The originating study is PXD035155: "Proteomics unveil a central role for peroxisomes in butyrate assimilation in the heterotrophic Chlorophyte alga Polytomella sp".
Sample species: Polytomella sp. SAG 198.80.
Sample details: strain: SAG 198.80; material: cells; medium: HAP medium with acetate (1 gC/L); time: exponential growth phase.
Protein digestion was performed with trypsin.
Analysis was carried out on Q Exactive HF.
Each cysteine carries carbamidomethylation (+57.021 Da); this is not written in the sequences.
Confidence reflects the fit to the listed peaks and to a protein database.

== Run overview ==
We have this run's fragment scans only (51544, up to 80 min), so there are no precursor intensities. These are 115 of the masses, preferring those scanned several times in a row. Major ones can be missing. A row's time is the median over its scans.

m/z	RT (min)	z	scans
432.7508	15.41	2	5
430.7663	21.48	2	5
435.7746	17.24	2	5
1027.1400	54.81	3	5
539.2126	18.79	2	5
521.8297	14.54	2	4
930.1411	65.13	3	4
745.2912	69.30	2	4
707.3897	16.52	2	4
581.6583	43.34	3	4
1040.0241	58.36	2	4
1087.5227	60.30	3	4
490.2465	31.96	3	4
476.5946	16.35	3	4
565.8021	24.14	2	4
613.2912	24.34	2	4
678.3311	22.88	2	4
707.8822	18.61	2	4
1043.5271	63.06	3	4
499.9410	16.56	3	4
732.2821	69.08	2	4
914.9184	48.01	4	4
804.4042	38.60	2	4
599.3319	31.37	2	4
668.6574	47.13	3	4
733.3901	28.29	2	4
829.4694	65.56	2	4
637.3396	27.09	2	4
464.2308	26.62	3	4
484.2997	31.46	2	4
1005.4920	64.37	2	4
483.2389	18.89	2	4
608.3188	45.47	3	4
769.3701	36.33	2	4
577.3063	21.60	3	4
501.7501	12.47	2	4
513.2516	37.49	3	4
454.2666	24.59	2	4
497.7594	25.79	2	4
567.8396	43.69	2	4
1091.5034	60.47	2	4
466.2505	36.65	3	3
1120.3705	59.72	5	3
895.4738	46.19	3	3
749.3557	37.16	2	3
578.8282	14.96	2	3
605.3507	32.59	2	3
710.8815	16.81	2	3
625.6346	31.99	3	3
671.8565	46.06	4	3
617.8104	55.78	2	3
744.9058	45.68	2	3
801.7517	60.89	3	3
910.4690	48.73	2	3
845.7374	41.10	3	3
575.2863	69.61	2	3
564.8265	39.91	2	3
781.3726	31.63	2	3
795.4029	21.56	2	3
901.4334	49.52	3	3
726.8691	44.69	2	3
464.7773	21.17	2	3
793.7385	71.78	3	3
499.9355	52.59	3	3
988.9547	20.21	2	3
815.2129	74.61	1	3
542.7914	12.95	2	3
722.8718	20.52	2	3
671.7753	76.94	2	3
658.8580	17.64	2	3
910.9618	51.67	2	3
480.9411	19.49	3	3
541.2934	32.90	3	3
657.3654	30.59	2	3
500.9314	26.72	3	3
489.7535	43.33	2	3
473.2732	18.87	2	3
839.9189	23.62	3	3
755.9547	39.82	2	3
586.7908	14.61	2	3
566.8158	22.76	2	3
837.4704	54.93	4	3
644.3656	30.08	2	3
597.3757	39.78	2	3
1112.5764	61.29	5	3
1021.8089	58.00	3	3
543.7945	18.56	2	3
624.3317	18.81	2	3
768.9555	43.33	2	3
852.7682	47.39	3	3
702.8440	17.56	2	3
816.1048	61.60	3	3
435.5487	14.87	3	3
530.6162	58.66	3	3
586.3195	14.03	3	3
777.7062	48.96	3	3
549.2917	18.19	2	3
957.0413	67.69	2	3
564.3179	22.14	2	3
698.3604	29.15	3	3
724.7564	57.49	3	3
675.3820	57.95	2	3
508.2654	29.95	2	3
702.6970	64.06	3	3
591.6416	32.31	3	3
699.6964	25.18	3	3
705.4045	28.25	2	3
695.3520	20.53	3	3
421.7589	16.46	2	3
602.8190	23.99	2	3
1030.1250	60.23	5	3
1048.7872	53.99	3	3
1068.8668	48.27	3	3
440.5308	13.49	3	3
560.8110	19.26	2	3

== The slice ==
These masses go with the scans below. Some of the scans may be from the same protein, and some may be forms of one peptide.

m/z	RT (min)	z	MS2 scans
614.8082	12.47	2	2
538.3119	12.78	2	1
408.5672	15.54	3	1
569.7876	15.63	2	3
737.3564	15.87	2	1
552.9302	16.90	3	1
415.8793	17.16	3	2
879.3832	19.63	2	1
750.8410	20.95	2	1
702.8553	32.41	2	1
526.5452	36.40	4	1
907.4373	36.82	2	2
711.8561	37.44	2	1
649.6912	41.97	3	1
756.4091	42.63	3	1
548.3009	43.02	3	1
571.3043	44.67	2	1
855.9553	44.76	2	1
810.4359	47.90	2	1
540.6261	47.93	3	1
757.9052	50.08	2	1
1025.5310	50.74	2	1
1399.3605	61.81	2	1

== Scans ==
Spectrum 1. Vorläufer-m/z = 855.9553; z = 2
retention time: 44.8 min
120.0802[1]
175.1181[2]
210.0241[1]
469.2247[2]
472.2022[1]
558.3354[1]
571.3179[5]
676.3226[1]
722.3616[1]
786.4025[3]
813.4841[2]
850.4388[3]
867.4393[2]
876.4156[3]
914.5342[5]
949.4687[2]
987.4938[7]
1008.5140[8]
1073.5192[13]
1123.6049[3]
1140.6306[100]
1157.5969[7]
Annotated peaks: 175.1181 [y1]; 558.3354 [y5]; 813.4841 [y8]; 914.5342 [y9]; 1123.6049 [y11-NH3]; 1140.6306 [y11]
Suggested sequence: ADVDGLPETALALAAQR
Confidence: 0.90
Protein: oligopeptidase A (PPAR00522_LOCUS4570, A0A7S0UST3, Polytomella parva)

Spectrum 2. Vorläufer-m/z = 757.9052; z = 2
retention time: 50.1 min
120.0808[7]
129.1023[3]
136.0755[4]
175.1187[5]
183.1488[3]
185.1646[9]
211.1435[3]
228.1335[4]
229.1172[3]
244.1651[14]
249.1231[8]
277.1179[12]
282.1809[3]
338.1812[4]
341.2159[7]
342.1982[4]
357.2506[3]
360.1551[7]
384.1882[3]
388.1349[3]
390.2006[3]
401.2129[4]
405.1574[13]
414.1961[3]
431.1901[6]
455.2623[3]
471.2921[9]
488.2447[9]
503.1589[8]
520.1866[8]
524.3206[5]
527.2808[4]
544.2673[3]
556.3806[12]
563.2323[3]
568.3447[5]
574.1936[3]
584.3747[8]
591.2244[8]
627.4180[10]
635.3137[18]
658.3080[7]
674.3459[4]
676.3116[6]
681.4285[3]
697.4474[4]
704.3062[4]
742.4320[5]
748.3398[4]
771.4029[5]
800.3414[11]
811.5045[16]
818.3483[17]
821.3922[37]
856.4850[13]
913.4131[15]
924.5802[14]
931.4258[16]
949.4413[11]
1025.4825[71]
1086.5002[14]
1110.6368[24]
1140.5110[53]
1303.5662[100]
Annotated peaks: 120.0808 [immonium F]; 129.1023 [y1-H2O]; 244.1651 [y2]; 341.2159 [int INI]; 357.2506 [y3]; 360.1551 [int PFD]; 405.1574 [b3]; 414.1961 [int DAIN]; 431.1901 [int PFDA]; 455.2623 [int NIIN]; 471.2921 [y4]; 520.1866 [b4]; 584.3747 [y5]; 591.2244 [b5]; 676.3116 [a6]; 697.4474 [y6]; 704.3062 [b6]; 800.3414 [b7-H2O]; 811.5045 [y7]; 818.3483 [b7]; 913.4131 [b8-H2O]; 924.5802 [y8]; 931.4258 [b8]; 1110.6368 [y10]
Suggested sequence: CPFDAINIINLPK
Confidence: 0.99
Protein: Uncharacterized protein (PPAR00522_LOCUS220, A0A7S0UMV4, Polytomella parva)

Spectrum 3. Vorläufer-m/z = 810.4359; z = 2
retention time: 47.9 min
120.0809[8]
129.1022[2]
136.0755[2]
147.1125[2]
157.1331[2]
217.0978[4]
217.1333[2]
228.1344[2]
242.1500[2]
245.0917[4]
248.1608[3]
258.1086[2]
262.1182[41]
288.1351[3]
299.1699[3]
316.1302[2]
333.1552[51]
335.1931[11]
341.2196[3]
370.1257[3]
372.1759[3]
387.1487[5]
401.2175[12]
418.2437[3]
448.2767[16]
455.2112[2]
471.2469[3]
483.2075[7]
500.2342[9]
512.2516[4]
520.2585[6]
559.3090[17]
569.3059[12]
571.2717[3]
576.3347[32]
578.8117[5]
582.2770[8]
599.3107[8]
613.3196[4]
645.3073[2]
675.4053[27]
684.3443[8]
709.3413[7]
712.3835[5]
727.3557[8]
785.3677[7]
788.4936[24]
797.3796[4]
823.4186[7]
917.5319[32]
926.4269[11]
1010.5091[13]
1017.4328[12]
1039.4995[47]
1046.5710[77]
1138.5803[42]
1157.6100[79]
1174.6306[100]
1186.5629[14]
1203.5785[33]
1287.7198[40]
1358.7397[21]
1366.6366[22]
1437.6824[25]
Annotated peaks: 120.0809 [immonium F]; 129.1022 [y1-H2O]; 147.1125 [y1]; 228.1344 [int VQ]; 242.1500 [int IQ]; 245.0917 [b2-NH3]; 248.1608 [y2]; 258.1086 [int QE]; 262.1182 [b2]; 299.1699 [int NAI]; 316.1302 [b3-NH3]; 333.1552 [b3]; 335.1931 [y3]; 341.2196 [int LVQ]; 372.1759 [int EEL]; 387.1487 [int QEE]; 448.2767 [y4]; 471.2469 [int EELV]; 500.2342 [int IQEE]; 559.3090 [y5-NH3]; 576.3347 [y5]; 578.8117 [y10-H2O 2+]; 675.4053 [y6]; 788.4936 [y7]; 917.5319 [y8]; 1046.5710 [y9]; 1157.6100 [y10-NH3]; 1174.6306 [y10]; 1287.7198 [y11]; 1358.7397 [y12]
Suggested sequence: FNAIQEELVQLSTK
Confidence: 0.99
Protein: oligopeptidase A (PPAR00522_LOCUS4570, A0A7S0UST3, Polytomella parva)

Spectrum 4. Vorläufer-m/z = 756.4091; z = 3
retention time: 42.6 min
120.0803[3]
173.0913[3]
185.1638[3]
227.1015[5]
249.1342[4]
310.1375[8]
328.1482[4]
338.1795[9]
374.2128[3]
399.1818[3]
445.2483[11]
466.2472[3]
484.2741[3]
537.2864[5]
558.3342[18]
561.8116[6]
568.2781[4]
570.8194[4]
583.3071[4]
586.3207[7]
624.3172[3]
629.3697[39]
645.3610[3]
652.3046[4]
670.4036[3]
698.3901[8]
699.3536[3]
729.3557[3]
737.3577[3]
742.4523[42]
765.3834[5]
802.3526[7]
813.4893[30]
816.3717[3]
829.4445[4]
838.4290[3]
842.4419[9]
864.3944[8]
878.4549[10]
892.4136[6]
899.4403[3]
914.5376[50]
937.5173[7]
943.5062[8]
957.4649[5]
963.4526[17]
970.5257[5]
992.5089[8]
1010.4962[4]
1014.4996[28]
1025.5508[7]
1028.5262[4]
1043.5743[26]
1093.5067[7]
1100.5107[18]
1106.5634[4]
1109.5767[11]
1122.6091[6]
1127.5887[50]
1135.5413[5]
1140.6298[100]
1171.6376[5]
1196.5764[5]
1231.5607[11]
Compared with scan 1, the neutral mass is about 556.31 Da heavier. The peaks in common include that scan's y5, y8, y9 and y11.
Annotated peaks: 173.0913 [int TA]; 185.1638 [a2]; 227.1015 [int PE]; 310.1375 [int PET-H2O]; 328.1482 [int PET]; 374.2128 [y3]; 445.2483 [y4]; 558.3342 [y5]; 561.8116 [y11-H2O 2+]; 570.8194 [y11 2+]; 583.3071 [int PETALA]; 629.3697 [y6]; 742.4523 [y7]; 813.4893 [y8]; 914.5376 [y9]; 1014.4996 [b10]; 1043.5743 [y10]; 1109.5767 [b11-H2O]; 1127.5887 [b11]; 1140.6298 [y11]
Suggested sequence: LVTDKADVDGLPETALALAAQR
Confidence: 0.90
Protein: oligopeptidase A (PPAR00522_LOCUS4570, A0A7S0UST3, Polytomella parva)

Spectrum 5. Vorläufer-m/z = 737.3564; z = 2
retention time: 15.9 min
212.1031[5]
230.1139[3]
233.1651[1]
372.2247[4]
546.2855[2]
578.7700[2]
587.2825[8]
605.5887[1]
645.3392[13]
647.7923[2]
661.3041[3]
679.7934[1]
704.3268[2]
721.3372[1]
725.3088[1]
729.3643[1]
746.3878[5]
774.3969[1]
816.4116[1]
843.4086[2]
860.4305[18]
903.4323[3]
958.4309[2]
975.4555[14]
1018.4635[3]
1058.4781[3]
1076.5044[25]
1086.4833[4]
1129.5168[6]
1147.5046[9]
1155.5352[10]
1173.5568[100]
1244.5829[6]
Annotated peaks: 212.1031 [b3-H2O]; 230.1139 [b3]; 578.7700 [y10-NH3 2+]; 587.2825 [y10 2+]; 645.3392 [y5]; 729.3643 [y6-NH3]; 746.3878 [y6]; 843.4086 [y7-NH3]; 860.4305 [y7]; 958.4309 [y8-NH3]; 975.4555 [y8]; 1076.5044 [y9]; 1173.5568 [y10]
Suggested sequence: ASAAPTDNTPLMER
Confidence: 0.99
Protein: oligopeptidase A (PPAR00522_LOCUS4570, A0A7S0UST3, Polytomella parva)

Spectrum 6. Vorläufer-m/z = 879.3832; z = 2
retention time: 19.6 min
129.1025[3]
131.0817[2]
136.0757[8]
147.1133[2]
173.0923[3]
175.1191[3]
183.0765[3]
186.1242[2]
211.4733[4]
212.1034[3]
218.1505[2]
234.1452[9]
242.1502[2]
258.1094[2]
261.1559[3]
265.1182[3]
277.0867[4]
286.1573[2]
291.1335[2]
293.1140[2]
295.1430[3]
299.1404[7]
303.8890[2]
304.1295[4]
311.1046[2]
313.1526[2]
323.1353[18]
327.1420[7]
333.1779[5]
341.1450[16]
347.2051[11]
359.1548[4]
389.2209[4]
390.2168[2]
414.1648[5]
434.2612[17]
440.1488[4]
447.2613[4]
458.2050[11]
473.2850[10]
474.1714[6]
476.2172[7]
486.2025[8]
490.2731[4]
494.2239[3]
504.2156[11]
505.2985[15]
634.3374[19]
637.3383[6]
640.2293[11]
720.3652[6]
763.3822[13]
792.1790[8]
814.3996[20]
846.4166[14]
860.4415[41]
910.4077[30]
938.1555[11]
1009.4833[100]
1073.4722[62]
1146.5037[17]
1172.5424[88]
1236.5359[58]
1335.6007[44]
Annotated peaks: 129.1025 [y1-H2O]; 136.0757 [immonium Y]; 147.1133 [y1]; 173.0923 [a2]; 183.0765 [b2-H2O]; 234.1452 [y2]; 258.1094 [b3]; 341.1450 [b4-H2O]; 359.1548 [b4]; 434.2612 [y4]; 440.1488 [int YM[+15.9949]E]; 474.1714 [int YYM[+15.9949]]; 504.2156 [b5-H2O]; 505.2985 [y5]; 634.3374 [y6]; 763.3822 [y7]; 846.4166 [y8-CH4SO]; 910.4077 [y8]; 1009.4833 [y9-CH4SO]; 1073.4722 [y9]; 1172.5424 [y10-CH4SO]; 1236.5359 [y10]; 1335.6007 [y11-CH4SO]
Suggested sequence: EAGTYYYM[+15.9949]EEASISK
Confidence: 0.99
Protein: Uncharacterized protein (PPAR00522_LOCUS220, A0A7S0UMV4, Polytomella parva)

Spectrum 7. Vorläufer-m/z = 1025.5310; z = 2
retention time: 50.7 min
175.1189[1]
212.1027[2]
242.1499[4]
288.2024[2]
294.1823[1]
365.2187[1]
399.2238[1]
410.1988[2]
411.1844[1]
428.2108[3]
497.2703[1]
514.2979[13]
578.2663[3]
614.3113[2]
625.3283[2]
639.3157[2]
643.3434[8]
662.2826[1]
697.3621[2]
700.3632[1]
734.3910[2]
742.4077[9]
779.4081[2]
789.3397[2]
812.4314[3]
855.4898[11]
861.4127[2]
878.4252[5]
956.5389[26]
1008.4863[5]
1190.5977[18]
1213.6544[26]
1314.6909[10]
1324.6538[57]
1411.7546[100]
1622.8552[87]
Annotated peaks: 175.1189 [y1]; 212.1027 [int PN]; 242.1499 [b2]; 410.1988 [b4-H2O]; 411.1844 [b4-NH3]; 428.2108 [b4]; 497.2703 [y4-NH3]; 514.2979 [y4]; 625.3283 [y5-H2O]; 639.3157 [b6]; 643.3434 [y5]; 742.4077 [y6]; 855.4898 [y7]; 956.5389 [y8]; 1213.6544 [y10]; 1314.6909 [y11]; 1411.7546 [y12]; 1622.8552 [y14]
Suggested sequence: LQADPNPTWATLVEPLER
Confidence: 0.99
Protein: oligopeptidase A (PPAR00522_LOCUS4570, A0A7S0UST3, Polytomella parva)

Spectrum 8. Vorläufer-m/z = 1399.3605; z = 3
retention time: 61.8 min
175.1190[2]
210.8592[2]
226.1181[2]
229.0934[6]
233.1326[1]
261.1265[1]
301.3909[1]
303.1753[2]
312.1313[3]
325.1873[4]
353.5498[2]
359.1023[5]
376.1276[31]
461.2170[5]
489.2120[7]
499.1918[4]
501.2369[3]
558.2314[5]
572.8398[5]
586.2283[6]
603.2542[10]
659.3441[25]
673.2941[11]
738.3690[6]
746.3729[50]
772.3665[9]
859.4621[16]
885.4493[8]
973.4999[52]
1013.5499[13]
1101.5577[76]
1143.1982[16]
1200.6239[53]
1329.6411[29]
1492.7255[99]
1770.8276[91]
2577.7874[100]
Annotated peaks: 175.1190 [y1]; 226.1181 [int PQ]; 229.0934 [b2]; 233.1326 [int M[+15.9949]I-CO]; 261.1265 [int M[+15.9949]I]; 303.1753 [y2]; 312.1313 [b3-CH4SO]; 325.1873 [int INP]; 359.1023 [b3-NH3]; 376.1276 [b3]; 461.2170 [a4]; 489.2120 [b4]; 586.2283 [b5-NH3]; 603.2542 [b5]; 659.3441 [y6]; 673.2941 [int PQFQGD]; 738.3690 [y13-NH3 2+]; 746.3729 [y7]; 859.4621 [y8]; 973.4999 [y9]; 1101.5577 [y10]; 1200.6239 [y11]; 1492.7255 [y13]; 1770.8276 [y15]
Suggested sequence: NNM[+15.9949]INPQFQGDVLKPLNIEQLYDYEVQNLSGGELQR with an M+3 precursor
Confidence: 0.70
Competing matches: NNM[+15.9949]INPQFQGDVLKPLN[+0.9840]IEQLYDYEVQNLSGGELQR with an M+2 precursor 0.10
Protein: Uncharacterized protein (PPAR00522_LOCUS220, A0A7S0UMV4, Polytomella parva), if the peptide is right

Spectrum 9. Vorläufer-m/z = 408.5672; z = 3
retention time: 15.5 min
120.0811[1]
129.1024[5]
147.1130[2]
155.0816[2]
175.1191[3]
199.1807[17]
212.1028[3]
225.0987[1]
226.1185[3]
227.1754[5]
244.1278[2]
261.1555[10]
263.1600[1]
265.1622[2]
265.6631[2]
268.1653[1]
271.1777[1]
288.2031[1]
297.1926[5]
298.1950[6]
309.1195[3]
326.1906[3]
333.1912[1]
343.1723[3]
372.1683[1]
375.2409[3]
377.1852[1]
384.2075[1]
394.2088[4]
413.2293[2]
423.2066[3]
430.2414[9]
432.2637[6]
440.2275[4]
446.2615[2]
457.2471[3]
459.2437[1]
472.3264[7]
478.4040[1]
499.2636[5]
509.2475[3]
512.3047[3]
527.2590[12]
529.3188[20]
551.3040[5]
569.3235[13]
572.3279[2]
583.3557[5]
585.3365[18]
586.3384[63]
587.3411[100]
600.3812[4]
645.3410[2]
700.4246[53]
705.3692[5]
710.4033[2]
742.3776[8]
Annotated peaks: 175.1191 [y1]; 212.1028 [b4-NH3 2+]; 271.1777 [y2-NH3]; 288.2031 [y2]; 343.1723 [b3]; 423.2066 [b4-NH3]; 432.2637 [y8-H2O 2+]; 440.2275 [b4]; 472.3264 [y4]; 499.2636 [a5]; 509.2475 [b5-H2O]; 527.2590 [b5]; 583.3557 [y5-NH3]; 600.3812 [y5]
Suggested sequence: GREPSPQALLR
Confidence: 0.90
Protein: oligopeptidase A (PPAR00522_LOCUS4570, A0A7S0UST3, Polytomella parva)

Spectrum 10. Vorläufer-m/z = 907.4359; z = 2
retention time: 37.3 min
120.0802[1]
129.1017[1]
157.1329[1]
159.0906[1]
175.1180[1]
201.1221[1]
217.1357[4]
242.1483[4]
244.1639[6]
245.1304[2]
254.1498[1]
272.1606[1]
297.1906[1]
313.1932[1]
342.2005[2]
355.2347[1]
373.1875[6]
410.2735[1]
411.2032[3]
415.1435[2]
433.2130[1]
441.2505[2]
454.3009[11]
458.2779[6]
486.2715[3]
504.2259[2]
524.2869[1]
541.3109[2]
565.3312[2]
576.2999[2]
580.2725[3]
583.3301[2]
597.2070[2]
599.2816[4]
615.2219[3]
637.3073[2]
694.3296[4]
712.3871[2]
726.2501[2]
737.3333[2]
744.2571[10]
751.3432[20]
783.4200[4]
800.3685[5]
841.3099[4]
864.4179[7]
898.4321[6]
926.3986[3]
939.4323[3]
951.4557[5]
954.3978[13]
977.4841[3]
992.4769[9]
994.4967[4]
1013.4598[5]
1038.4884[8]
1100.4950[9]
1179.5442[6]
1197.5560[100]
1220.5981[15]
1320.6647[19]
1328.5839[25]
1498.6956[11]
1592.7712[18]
Annotated peaks: 129.1017 [y1-H2O]; 217.1357 [a2]; 242.1483 [int LAG]; 244.1639 [y2]; 245.1304 [b2]; 355.2347 [int LAGL]; 373.1875 [b4]; 415.1435 [int PSDD]; 454.3009 [y4]; 458.2779 [a5]; 486.2715 [b5]; 565.3312 [y5-H2O]; 599.2816 [y11 2+]; 615.2219 [int PSDDAE]; 712.3871 [y6]; 783.4200 [y7]; 898.4321 [p-H2O 2+]; 1100.4950 [y10]; 1179.5442 [y11-H2O]; 1197.5560 [y11]; 1328.5839 [y12]; 1498.6956 [y14]
Suggested sequence: MLAGLMPSDDAEEPLPK
Confidence: 0.99
Protein: Uncharacterized protein (PPAR00522_LOCUS220, A0A7S0UMV4, Polytomella parva)

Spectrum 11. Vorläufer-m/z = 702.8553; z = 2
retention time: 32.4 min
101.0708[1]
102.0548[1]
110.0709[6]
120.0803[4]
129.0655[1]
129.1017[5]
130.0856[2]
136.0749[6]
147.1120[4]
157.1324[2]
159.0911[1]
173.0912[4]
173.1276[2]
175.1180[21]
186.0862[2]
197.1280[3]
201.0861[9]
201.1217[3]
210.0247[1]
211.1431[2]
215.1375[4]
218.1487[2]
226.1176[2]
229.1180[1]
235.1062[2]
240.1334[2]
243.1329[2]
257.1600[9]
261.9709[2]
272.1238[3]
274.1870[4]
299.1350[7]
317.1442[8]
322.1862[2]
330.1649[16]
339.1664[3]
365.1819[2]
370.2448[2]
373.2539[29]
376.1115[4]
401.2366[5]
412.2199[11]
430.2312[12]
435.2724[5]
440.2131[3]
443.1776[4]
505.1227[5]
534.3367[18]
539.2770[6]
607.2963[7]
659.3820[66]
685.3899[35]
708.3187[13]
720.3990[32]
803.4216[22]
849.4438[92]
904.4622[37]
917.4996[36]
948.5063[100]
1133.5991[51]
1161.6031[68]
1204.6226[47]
Annotated peaks: 101.0708 [immonium Q]; 102.0548 [immonium E]; 120.0803 [immonium F]; 129.0655 [int AG]; 173.0912 [a2]; 175.1180 [y1]; 186.0862 [int GQ]; 201.0861 [b2]; 201.1217 [int VE-CO]; 229.1180 [int VE]; 272.1238 [b3]; 322.1862 [y2]; 435.2724 [y3]; 534.3367 [y4]; 720.3990 [y6]; 849.4438 [y7]; 948.5063 [y8]; 1133.5991 [y10]; 1204.6226 [y11]
Suggested sequence: AEAGQVEADVLFR
Confidence: 0.99
Protein: Dynein heavy chain (PPAR00522_LOCUS20519, A0A7S0VLJ4, Polytomella parva)

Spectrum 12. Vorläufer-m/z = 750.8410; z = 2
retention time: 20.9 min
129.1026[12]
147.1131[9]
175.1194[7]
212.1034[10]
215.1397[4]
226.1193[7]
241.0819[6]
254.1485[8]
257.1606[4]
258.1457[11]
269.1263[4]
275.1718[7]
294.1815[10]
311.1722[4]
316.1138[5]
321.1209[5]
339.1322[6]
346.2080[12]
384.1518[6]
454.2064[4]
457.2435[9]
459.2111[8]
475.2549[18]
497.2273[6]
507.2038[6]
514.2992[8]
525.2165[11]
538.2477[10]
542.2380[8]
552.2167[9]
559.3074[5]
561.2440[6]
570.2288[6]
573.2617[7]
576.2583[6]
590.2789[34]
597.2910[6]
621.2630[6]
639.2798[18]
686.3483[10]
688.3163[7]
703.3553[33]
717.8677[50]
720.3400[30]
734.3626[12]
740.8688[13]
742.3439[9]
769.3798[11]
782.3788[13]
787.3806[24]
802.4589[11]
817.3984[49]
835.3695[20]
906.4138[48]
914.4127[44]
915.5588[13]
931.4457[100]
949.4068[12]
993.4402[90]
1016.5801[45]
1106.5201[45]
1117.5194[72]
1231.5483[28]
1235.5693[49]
Annotated peaks: 129.1026 [y1-H2O]; 147.1131 [y1]; 257.1606 [y2-H2O]; 258.1457 [y2-NH3]; 269.1263 [int GPN]; 275.1718 [y2]; 316.1138 [int DEA]; 346.2080 [y3]; 384.1518 [b4]; 457.2435 [y4-H2O]; 475.2549 [y4]; 542.2380 [a5]; 552.2167 [b5-H2O]; 570.2288 [b5]; 573.2617 [y5-NH3]; 590.2789 [y5]; 686.3483 [y6-NH3]; 703.3553 [y6]; 817.3984 [y7]; 914.4127 [y8-NH3]; 931.4457 [y8]; 1117.5194 [y9]; 1231.5483 [y10]
Suggested sequence: DGPNWNNLDEAQK
Confidence: 0.99
Protein: oligopeptidase A (PPAR00522_LOCUS4570, A0A7S0UST3, Polytomella parva)

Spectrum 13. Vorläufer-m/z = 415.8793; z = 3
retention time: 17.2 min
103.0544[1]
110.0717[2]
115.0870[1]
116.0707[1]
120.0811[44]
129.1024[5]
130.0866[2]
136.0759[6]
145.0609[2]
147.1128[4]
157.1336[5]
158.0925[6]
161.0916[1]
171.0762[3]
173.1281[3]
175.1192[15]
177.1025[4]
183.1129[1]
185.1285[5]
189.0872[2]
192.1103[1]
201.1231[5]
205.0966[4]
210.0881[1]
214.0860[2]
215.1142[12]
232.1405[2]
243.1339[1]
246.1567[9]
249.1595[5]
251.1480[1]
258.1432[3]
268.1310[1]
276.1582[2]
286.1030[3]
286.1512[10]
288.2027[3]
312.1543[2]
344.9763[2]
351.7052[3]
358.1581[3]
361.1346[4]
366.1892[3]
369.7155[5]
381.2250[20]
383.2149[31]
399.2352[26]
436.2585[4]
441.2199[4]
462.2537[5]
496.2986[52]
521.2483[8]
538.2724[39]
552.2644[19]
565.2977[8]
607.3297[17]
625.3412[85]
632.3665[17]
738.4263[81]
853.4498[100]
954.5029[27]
Annotated peaks: 110.0717 [immonium H]; 120.0811 [immonium F]; 145.0609 [int GS]; 158.0925 [y1-NH3]; 161.0916 [int ST-CO]; 171.0762 [int ST-H2O]; 175.1192 [y1]; 177.1025 [a2]; 189.0872 [int ST]; 192.1103 [y3 2+]; 205.0966 [b2]; 243.1339 [int LE]; 246.1567 [y2]; 251.1480 [int LH]; 358.1581 [int DLE]; 361.1346 [int GSTD]; 366.1892 [y3-NH3]; 369.7155 [y6 2+]; 383.2149 [y3]; 496.2986 [y4]; 607.3297 [y5-H2O]; 625.3412 [y5]; 738.4263 [y6]; 853.4498 [y7]; 954.5029 [y8]
Suggested sequence: FGSTDLELHAR
Confidence: 0.99
Protein: oligopeptidase A (PPAR00522_LOCUS4570, A0A7S0UST3, Polytomella parva)

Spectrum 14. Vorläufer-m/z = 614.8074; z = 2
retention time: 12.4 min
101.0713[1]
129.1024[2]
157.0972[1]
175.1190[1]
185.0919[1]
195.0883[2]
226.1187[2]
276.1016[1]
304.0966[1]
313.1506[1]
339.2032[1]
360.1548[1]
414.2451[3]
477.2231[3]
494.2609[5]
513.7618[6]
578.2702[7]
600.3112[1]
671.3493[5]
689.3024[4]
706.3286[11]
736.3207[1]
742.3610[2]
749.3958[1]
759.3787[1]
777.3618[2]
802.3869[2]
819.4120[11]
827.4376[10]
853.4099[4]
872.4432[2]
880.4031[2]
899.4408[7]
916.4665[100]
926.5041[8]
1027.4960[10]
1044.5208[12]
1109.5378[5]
Annotated peaks: 101.0713 [immonium Q]; 157.0972 [a2]; 175.1190 [y1]; 185.0919 [b2]; 226.1187 [int PQ]; 313.1506 [b3]; 339.2032 [int QPL]; 477.2231 [y4]; 513.7618 [y9-H2O 2+]; 578.2702 [y5]; 689.3024 [y6-NH3]; 706.3286 [y6]; 802.3869 [y7-NH3]; 819.4120 [y7]; 899.4408 [y8-NH3]; 916.4665 [y8]; 1027.4960 [y9-NH3]; 1044.5208 [y9]
Suggested sequence: SPQPLQTGMNR
Confidence: 0.99
Protein: Uncharacterized protein (PPAR00522_LOCUS220, A0A7S0UMV4, Polytomella parva)

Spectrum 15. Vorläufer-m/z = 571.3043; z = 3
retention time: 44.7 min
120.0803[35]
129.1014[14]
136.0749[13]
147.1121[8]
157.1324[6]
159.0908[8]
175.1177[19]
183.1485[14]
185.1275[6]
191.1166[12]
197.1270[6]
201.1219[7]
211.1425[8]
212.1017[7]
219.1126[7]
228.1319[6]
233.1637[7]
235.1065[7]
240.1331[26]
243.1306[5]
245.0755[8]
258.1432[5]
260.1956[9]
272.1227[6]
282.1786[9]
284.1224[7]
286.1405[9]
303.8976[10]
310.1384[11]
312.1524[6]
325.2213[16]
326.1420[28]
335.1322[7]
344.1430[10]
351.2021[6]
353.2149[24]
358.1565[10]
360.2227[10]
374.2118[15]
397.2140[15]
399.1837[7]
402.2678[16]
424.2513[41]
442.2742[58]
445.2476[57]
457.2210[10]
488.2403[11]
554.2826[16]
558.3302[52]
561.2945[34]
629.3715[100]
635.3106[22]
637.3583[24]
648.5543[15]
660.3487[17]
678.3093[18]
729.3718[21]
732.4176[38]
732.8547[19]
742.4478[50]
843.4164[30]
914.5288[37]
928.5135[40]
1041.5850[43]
Annotated peaks: 175.1177 [y1]; 258.1432 [a3]; 272.1227 [int VDG]; 286.1405 [b3]; 374.2118 [y3]; 399.1837 [int PETA]; 445.2476 [y4]; 558.3302 [y5]; 629.3715 [y6]; 742.4478 [y7]; 914.5288 [y9]
Suggested sequence: ADVDGLPETALALAAQR with an M+1 precursor
Confidence: 0.99
Protein: oligopeptidase A (PPAR00522_LOCUS4570, A0A7S0UST3, Polytomella parva)

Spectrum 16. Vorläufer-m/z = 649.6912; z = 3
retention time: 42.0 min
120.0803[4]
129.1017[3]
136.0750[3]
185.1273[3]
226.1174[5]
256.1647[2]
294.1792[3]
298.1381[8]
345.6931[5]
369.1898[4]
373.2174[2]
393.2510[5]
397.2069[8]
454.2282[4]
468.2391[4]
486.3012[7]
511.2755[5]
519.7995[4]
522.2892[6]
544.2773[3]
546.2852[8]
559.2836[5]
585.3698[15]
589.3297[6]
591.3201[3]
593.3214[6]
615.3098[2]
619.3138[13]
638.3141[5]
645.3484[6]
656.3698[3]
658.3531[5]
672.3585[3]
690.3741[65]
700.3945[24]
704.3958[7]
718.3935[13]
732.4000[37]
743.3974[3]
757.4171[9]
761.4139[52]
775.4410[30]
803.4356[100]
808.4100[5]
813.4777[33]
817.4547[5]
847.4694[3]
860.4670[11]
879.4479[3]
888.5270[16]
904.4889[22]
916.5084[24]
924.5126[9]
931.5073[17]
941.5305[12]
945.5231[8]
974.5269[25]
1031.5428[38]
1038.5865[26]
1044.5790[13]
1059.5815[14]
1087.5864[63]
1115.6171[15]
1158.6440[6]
Annotated peaks: 120.0803 [immonium F]; 129.1017 [y1-H2O]; 185.1273 [int LA]; 294.1792 [y2]; 298.1381 [int PAE]; 345.6931 [y6 2+]; 393.2510 [y3]; 397.2069 [int PAEV]; 522.2892 [y4]; 591.3201 [a5]; 593.3214 [y5]; 619.3138 [b5]; 656.3698 [y14-NH3 2+]; 672.3585 [y6-H2O]; 690.3741 [y6]; 704.3958 [b15-H2O 2+]; 732.4000 [b6]; 743.3974 [y7-H2O]; 761.4139 [y7]; 775.4410 [a7]; 803.4356 [b7]; 888.5270 [a8]; 916.5084 [b8]; 974.5269 [y10]; 1031.5428 [y11]; 1059.5815 [a11]; 1087.5864 [b11]
Suggested sequence: FRDTVLALGGGVAPAEVFK
Confidence: 0.99
Protein: oligopeptidase A (PPAR00522_LOCUS4570, A0A7S0UST3, Polytomella parva)
Probably co-isolated: FDYIFEQQAYVAVDNK [z=3] - 546.2852 [y5]; 645.3484 [y6]; 808.4100 [y7]; 879.4479 [y8]

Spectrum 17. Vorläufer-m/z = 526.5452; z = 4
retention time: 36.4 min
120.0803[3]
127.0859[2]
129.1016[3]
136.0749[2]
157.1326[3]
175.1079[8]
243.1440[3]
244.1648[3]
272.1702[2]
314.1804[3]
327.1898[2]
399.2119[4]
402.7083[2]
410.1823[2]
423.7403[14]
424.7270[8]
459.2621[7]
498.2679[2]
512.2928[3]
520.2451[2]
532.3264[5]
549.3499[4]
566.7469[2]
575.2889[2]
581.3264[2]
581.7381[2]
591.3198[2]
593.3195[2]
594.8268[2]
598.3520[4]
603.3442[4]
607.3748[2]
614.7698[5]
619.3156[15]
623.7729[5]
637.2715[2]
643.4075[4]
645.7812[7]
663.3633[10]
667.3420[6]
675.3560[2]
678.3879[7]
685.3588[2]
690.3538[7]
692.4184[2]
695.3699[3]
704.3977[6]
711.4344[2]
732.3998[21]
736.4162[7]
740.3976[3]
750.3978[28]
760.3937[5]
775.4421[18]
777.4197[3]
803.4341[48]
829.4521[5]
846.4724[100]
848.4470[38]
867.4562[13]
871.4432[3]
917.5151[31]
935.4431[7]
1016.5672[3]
Relative to scan 16, the neutral mass is about 156.10 Da heavier. Recurring here: scan 16's b5, b6 and b7. Shifted by that mass, divided by the ion's charge: that scan's y3 to 549.3499 (y4 here), y4 to 678.3879 (y5 here), y6 to 846.4724 (y7 here), y6 2+ to 423.7403 (y7 2+ here), y7 to 917.5151 (y8 here).
Annotated peaks: 120.0803 [immonium F]; 423.7403 [y7 2+]; 459.2621 [y8 2+]; 520.2451 [b4]; 532.3264 [y4-NH3]; 549.3499 [y4]; 591.3198 [a5]; 619.3156 [b5]; 678.3879 [y5]; 704.3977 [b15-H2O 2+]; 732.3998 [b6]; 775.4421 [a7]; 803.4341 [b7]; 829.4521 [y7-NH3]; 846.4724 [y7]; 917.5151 [y8]; 1016.5672 [y9]
Suggested sequence: FRDTVLALGGGVAPAEVFKR
Confidence: 0.90
Protein: oligopeptidase A (PPAR00522_LOCUS4570, A0A7S0UST3, Polytomella parva)

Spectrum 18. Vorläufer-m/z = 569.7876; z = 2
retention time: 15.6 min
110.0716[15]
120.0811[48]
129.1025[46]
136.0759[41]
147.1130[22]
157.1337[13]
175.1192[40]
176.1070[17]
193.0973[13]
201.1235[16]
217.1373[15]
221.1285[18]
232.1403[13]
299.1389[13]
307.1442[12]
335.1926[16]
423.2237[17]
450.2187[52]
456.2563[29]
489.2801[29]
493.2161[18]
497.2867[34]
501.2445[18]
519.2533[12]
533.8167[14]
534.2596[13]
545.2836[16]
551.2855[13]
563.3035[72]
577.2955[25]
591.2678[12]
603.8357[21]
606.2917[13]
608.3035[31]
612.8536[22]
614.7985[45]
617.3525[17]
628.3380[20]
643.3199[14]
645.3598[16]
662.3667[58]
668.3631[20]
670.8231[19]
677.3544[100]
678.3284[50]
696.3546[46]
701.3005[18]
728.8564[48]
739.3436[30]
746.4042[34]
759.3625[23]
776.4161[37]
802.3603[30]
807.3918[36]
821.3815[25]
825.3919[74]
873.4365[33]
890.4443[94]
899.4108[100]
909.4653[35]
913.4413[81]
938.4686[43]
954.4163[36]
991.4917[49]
Annotated peaks: 120.0811 [immonium F]; 129.1025 [y1-H2O]; 147.1130 [y1]; 221.1285 [a2]; 335.1926 [y3]; 450.2187 [y4]; 545.2836 [y5-H2O]; 563.3035 [y5]; 662.3667 [y6]; 776.4161 [y7]; 873.4365 [y8-NH3]; 890.4443 [y8]; 991.4917 [y9]
Suggested sequence: FTNNVLDSTK
Confidence: 0.99
Protein: oligopeptidase A (PPAR00522_LOCUS4570, A0A7S0UST3, Polytomella parva)

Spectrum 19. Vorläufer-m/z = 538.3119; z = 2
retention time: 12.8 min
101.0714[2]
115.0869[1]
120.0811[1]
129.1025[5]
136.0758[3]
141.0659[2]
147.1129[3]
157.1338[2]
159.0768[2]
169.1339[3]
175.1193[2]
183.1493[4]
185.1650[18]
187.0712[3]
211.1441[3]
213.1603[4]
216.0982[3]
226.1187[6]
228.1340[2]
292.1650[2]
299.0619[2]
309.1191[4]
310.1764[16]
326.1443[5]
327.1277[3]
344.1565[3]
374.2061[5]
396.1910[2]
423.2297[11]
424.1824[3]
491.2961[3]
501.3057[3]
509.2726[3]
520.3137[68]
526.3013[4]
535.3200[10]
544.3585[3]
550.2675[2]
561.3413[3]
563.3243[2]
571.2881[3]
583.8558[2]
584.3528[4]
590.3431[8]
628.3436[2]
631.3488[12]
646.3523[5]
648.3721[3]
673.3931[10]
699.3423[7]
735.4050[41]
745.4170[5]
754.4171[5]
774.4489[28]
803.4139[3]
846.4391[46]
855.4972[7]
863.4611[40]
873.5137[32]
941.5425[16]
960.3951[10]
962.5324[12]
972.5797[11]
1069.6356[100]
Annotated peaks: 101.0714 [immonium Q]; 129.1025 [y1-H2O]; 136.0758 [immonium Y]; 147.1129 [y1]; 183.1493 [int PI-CO]; 185.1650 [a2]; 211.1441 [int PI]; 213.1603 [b2]; 216.0982 [int QS]; 226.1187 [int QP]; 228.1340 [int VQ]; 292.1650 [y2-H2O]; 310.1764 [y2]; 326.1443 [int QSQ-H2O]; 344.1565 [int QSQ]; 374.2061 [int PIY]; 423.2297 [y7-H2O 2+]; 520.3137 [y4]; 631.3488 [y5-NH3]; 648.3721 [y5]; 735.4050 [y6]; 846.4391 [y7-NH3]; 863.4611 [y7]; 962.5324 [y8]
Suggested sequence: LVQSQPIYK
Confidence: 0.99
Protein: oligopeptidase A (PPAR00522_LOCUS4570, A0A7S0UST3, Polytomella parva)
Probably co-isolated: ADEPQPVVTEQIRK [z=3] - 187.0712 [b2]; 544.3585 [y4]; 774.4489 [y6]; 873.5137 [y7]; 972.5797 [y8]; 1069.6356 [y9]

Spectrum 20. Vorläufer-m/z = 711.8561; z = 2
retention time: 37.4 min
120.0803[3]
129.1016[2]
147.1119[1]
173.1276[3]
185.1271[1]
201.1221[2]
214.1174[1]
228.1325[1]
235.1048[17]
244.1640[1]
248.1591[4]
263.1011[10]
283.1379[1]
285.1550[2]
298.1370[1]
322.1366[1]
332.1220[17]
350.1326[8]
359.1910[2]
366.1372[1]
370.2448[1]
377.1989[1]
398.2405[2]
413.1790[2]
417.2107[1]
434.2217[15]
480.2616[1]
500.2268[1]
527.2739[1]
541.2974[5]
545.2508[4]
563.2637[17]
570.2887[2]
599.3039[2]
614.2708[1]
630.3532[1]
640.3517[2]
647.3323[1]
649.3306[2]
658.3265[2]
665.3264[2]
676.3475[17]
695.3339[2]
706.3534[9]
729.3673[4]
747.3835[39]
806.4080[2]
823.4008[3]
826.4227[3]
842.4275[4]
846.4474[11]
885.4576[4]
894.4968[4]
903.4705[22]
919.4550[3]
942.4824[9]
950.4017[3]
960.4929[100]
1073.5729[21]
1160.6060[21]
Annotated peaks: 120.0803 [immonium F]; 129.1016 [y1-H2O]; 147.1119 [y1]; 173.1276 [int SL-CO]; 185.1271 [int AL]; 201.1221 [int SL]; 214.1174 [int GGV]; 228.1325 [int LGG]; 235.1048 [a2]; 248.1591 [y2]; 263.1011 [b2]; 285.1550 [int GGVA]; 322.1366 [a3]; 332.1220 [b3-H2O]; 350.1326 [b3]; 359.1910 [y3-H2O]; 377.1989 [y3]; 434.2217 [y4]; 545.2508 [y5-H2O]; 563.2637 [y5]; 676.3475 [y6]; 729.3673 [y7-H2O]; 747.3835 [y7]; 842.4275 [b9-H2O]; 846.4474 [y8]; 885.4576 [y9-H2O]; 903.4705 [y9]; 942.4824 [y10-H2O]; 960.4929 [y10]; 1073.5729 [y11]; 1160.6060 [y12]
Suggested sequence: DFSLGGVALEGETK
Confidence: 0.99
Protein: oligopeptidase A (PPAR00522_LOCUS4570, A0A7S0UST3, Polytomella parva)

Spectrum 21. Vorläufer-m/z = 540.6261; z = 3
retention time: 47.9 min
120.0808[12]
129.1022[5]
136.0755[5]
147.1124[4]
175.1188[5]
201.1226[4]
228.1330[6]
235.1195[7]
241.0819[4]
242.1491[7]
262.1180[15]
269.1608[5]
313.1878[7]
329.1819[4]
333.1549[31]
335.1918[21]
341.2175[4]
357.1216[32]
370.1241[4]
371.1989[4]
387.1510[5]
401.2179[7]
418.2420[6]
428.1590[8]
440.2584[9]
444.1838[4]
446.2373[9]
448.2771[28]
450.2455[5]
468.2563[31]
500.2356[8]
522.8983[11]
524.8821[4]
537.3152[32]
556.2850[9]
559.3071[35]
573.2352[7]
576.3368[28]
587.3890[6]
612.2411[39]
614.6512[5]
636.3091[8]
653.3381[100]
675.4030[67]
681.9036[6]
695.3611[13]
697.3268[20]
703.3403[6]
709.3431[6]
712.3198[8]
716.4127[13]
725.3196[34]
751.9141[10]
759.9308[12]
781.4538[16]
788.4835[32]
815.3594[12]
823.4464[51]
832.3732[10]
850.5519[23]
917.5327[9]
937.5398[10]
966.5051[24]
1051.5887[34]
The same neutral mass as scan 3, at another charge and at about the same time. The peaks in common include that scan's b3, y1, y3, y4, y5, y6, y7 and y8.
Annotated peaks: 120.0808 [immonium F]; 129.1022 [y1-H2O]; 147.1124 [y1]; 262.1180 [b2]; 313.1878 [int AIQ]; 329.1819 [int QLS]; 333.1549 [b3]; 335.1918 [y3]; 341.2175 [int LVQ]; 387.1510 [int QEE]; 418.2420 [a4]; 446.2373 [b4]; 448.2771 [y4]; 500.2356 [int IQEE]; 556.2850 [b5-H2O]; 559.3071 [y5-NH3]; 576.3368 [y5]; 675.4030 [y6]; 703.3403 [b6]; 788.4835 [y7]; 815.3594 [b7-NH3]; 832.3732 [b7]; 917.5327 [y8]
Suggested sequence: FNAIQEELVQLSTK
Confidence: 0.99
Protein: oligopeptidase A (PPAR00522_LOCUS4570, A0A7S0UST3, Polytomella parva)

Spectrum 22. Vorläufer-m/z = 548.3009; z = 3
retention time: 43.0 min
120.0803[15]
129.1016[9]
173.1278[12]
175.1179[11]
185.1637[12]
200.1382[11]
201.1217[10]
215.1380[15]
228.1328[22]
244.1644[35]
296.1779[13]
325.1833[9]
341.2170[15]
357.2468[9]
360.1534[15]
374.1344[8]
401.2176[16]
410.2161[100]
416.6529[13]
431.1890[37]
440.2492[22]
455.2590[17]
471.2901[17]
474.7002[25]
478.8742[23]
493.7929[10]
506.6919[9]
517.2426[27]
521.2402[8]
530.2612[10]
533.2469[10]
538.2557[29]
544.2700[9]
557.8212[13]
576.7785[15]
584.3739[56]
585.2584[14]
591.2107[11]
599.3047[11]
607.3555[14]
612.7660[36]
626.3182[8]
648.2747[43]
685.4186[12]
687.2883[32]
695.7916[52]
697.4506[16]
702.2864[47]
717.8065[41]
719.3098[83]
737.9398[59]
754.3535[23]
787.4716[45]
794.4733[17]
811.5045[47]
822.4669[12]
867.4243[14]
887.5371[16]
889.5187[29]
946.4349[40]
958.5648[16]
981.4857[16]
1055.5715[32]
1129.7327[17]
Compared with scan 2, the neutral mass is about 128.09 Da heavier. Recurring here: scan 2's y2, y3, y4, y5, y6 and y7. Moved by the same mass: that scan's b3 to 533.2469 (b4 here), b4 to 648.2747 (b5 here), b5 to 719.3098 (b6 here), b7 to 946.4349 (b8 here).
Annotated peaks: 120.0803 [immonium F]; 129.1016 [y1-H2O]; 244.1644 [y2]; 325.1833 [int NLP]; 341.2170 [int INI]; 357.2468 [y3]; 360.1534 [b6 2+]; 431.1890 [int PFDA]; 455.2590 [int NIIN]; 471.2901 [y4]; 530.2612 [b9 2+]; 533.2469 [b4]; 544.2700 [int PFDAI]; 584.3739 [y5]; 648.2747 [b5]; 697.4506 [y6]; 702.2864 [b6-NH3]; 719.3098 [b6]; 794.4733 [y7-NH3]; 811.5045 [y7]; 946.4349 [b8]
Suggested sequence: KCPFDAINIINLPK
Confidence: 0.99
Protein: Uncharacterized protein (PPAR00522_LOCUS220, A0A7S0UMV4, Polytomella parva)

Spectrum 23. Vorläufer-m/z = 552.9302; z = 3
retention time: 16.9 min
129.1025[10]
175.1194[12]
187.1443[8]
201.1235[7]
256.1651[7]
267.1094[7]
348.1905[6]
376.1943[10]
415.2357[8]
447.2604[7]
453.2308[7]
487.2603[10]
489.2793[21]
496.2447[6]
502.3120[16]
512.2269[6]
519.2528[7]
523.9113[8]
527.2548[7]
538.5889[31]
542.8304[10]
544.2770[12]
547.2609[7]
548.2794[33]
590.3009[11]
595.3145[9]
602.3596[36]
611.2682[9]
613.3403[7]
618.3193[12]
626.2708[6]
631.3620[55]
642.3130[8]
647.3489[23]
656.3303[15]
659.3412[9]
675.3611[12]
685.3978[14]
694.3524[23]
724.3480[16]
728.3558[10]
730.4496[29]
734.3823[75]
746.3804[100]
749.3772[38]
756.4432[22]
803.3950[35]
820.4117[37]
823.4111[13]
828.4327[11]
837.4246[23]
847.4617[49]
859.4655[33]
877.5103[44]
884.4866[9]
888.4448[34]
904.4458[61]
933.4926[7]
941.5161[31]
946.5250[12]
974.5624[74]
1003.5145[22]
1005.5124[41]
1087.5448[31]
Compared with scan 12, this peptide measures about 156.10 Da heavier. Shifted by that mass: scan 12's y3 to 502.3120 (y4 here), y4 to 631.3620 (y5 here), y5 to 746.3804 (y6 here), y6 to 859.4655 (y7 here), y8 to 1087.5448 (y9 here).
Annotated peaks: 175.1194 [y1]; 487.2603 [y8 2+]; 502.3120 [y4]; 512.2269 [int PNWN]; 544.2770 [y9 2+]; 547.2609 [p-NH3 3+]; 613.3403 [y5-H2O]; 626.2708 [int PNWNN]; 631.3620 [y5]; 694.3524 [y11 2+]; 728.3558 [y6-H2O]; 746.3804 [y6]; 859.4655 [y7]; 1087.5448 [y9]
Suggested sequence: DGPNWNNLDEAQKR
Confidence: 0.99
Protein: oligopeptidase A (PPAR00522_LOCUS4570, A0A7S0UST3, Polytomella parva)

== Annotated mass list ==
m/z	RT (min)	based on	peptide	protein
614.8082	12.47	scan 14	SPQPLQTGMNR	Uncharacterized protein (A0A7S0UMV4)
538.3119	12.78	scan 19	LVQSQPIYK	oligopeptidase A (A0A7S0UST3)
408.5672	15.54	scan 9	GREPSPQALLR	oligopeptidase A (A0A7S0UST3)
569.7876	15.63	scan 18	FTNNVLDSTK	oligopeptidase A (A0A7S0UST3)
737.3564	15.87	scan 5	ASAAPTDNTPLMER	oligopeptidase A (A0A7S0UST3)
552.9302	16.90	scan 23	DGPNWNNLDEAQKR	oligopeptidase A (A0A7S0UST3)
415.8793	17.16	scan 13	FGSTDLELHAR	oligopeptidase A (A0A7S0UST3)
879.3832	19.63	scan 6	EAGTYYYM[+15.9949]EEASISK	Uncharacterized protein (A0A7S0UMV4)
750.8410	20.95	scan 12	DGPNWNNLDEAQK	oligopeptidase A (A0A7S0UST3)
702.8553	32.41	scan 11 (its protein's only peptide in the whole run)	AEAGQVEADVLFR	Dynein heavy chain (A0A7S0VLJ4) (rests on one peptide)
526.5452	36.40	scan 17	FRDTVLALGGGVAPAEVFKR	oligopeptidase A (A0A7S0UST3)
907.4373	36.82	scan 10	MLAGLMPSDDAEEPLPK	Uncharacterized protein (A0A7S0UMV4)
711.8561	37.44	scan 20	DFSLGGVALEGETK	oligopeptidase A (A0A7S0UST3)
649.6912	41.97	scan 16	FRDTVLALGGGVAPAEVFK	oligopeptidase A (A0A7S0UST3)
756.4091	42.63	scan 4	LVTDKADVDGLPETALALAAQR	oligopeptidase A (A0A7S0UST3)
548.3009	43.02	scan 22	KCPFDAINIINLPK	Uncharacterized protein (A0A7S0UMV4)
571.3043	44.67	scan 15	ADVDGLPETALALAAQR with an M+1 precursor	oligopeptidase A (A0A7S0UST3)
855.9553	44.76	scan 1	ADVDGLPETALALAAQR	oligopeptidase A (A0A7S0UST3)
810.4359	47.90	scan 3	FNAIQEELVQLSTK	oligopeptidase A (A0A7S0UST3)
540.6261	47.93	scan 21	FNAIQEELVQLSTK	oligopeptidase A (A0A7S0UST3)
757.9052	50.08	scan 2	CPFDAINIINLPK	Uncharacterized protein (A0A7S0UMV4)
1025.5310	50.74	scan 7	LQADPNPTWATLVEPLER	oligopeptidase A (A0A7S0UST3)
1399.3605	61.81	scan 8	NNM[+15.9949]INPQFQGDVLKPLNIEQLYDYEVQNLSGGELQR with an M+3 precursor (uncertain)	Uncharacterized protein (A0A7S0UMV4), if the peptide is right

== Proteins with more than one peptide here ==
- Scans 1, 3, 4, 5, 7, 9, 12, 13, 15, 16, 17, 18, 19, 20, 21 and 23: 14 peptides of oligopeptidase A (PPAR00522_LOCUS4570, A0A7S0UST3, Polytomella parva). These scans cover residues 126-143, 185-193, 200-213, 221-234, 237-260, 265-286, 335-348, 652-662, 757-776 and 779-789 of its 800 residues.
- Scans 2, 6, 10, 14 and 22: 5 peptides of Uncharacterized protein (PPAR00522_LOCUS220, A0A7S0UMV4, Polytomella parva). These scans cover residues 75-88, 407-423, 564-574 and 607-621 of its 638 residues. Scan 8 may belong here too.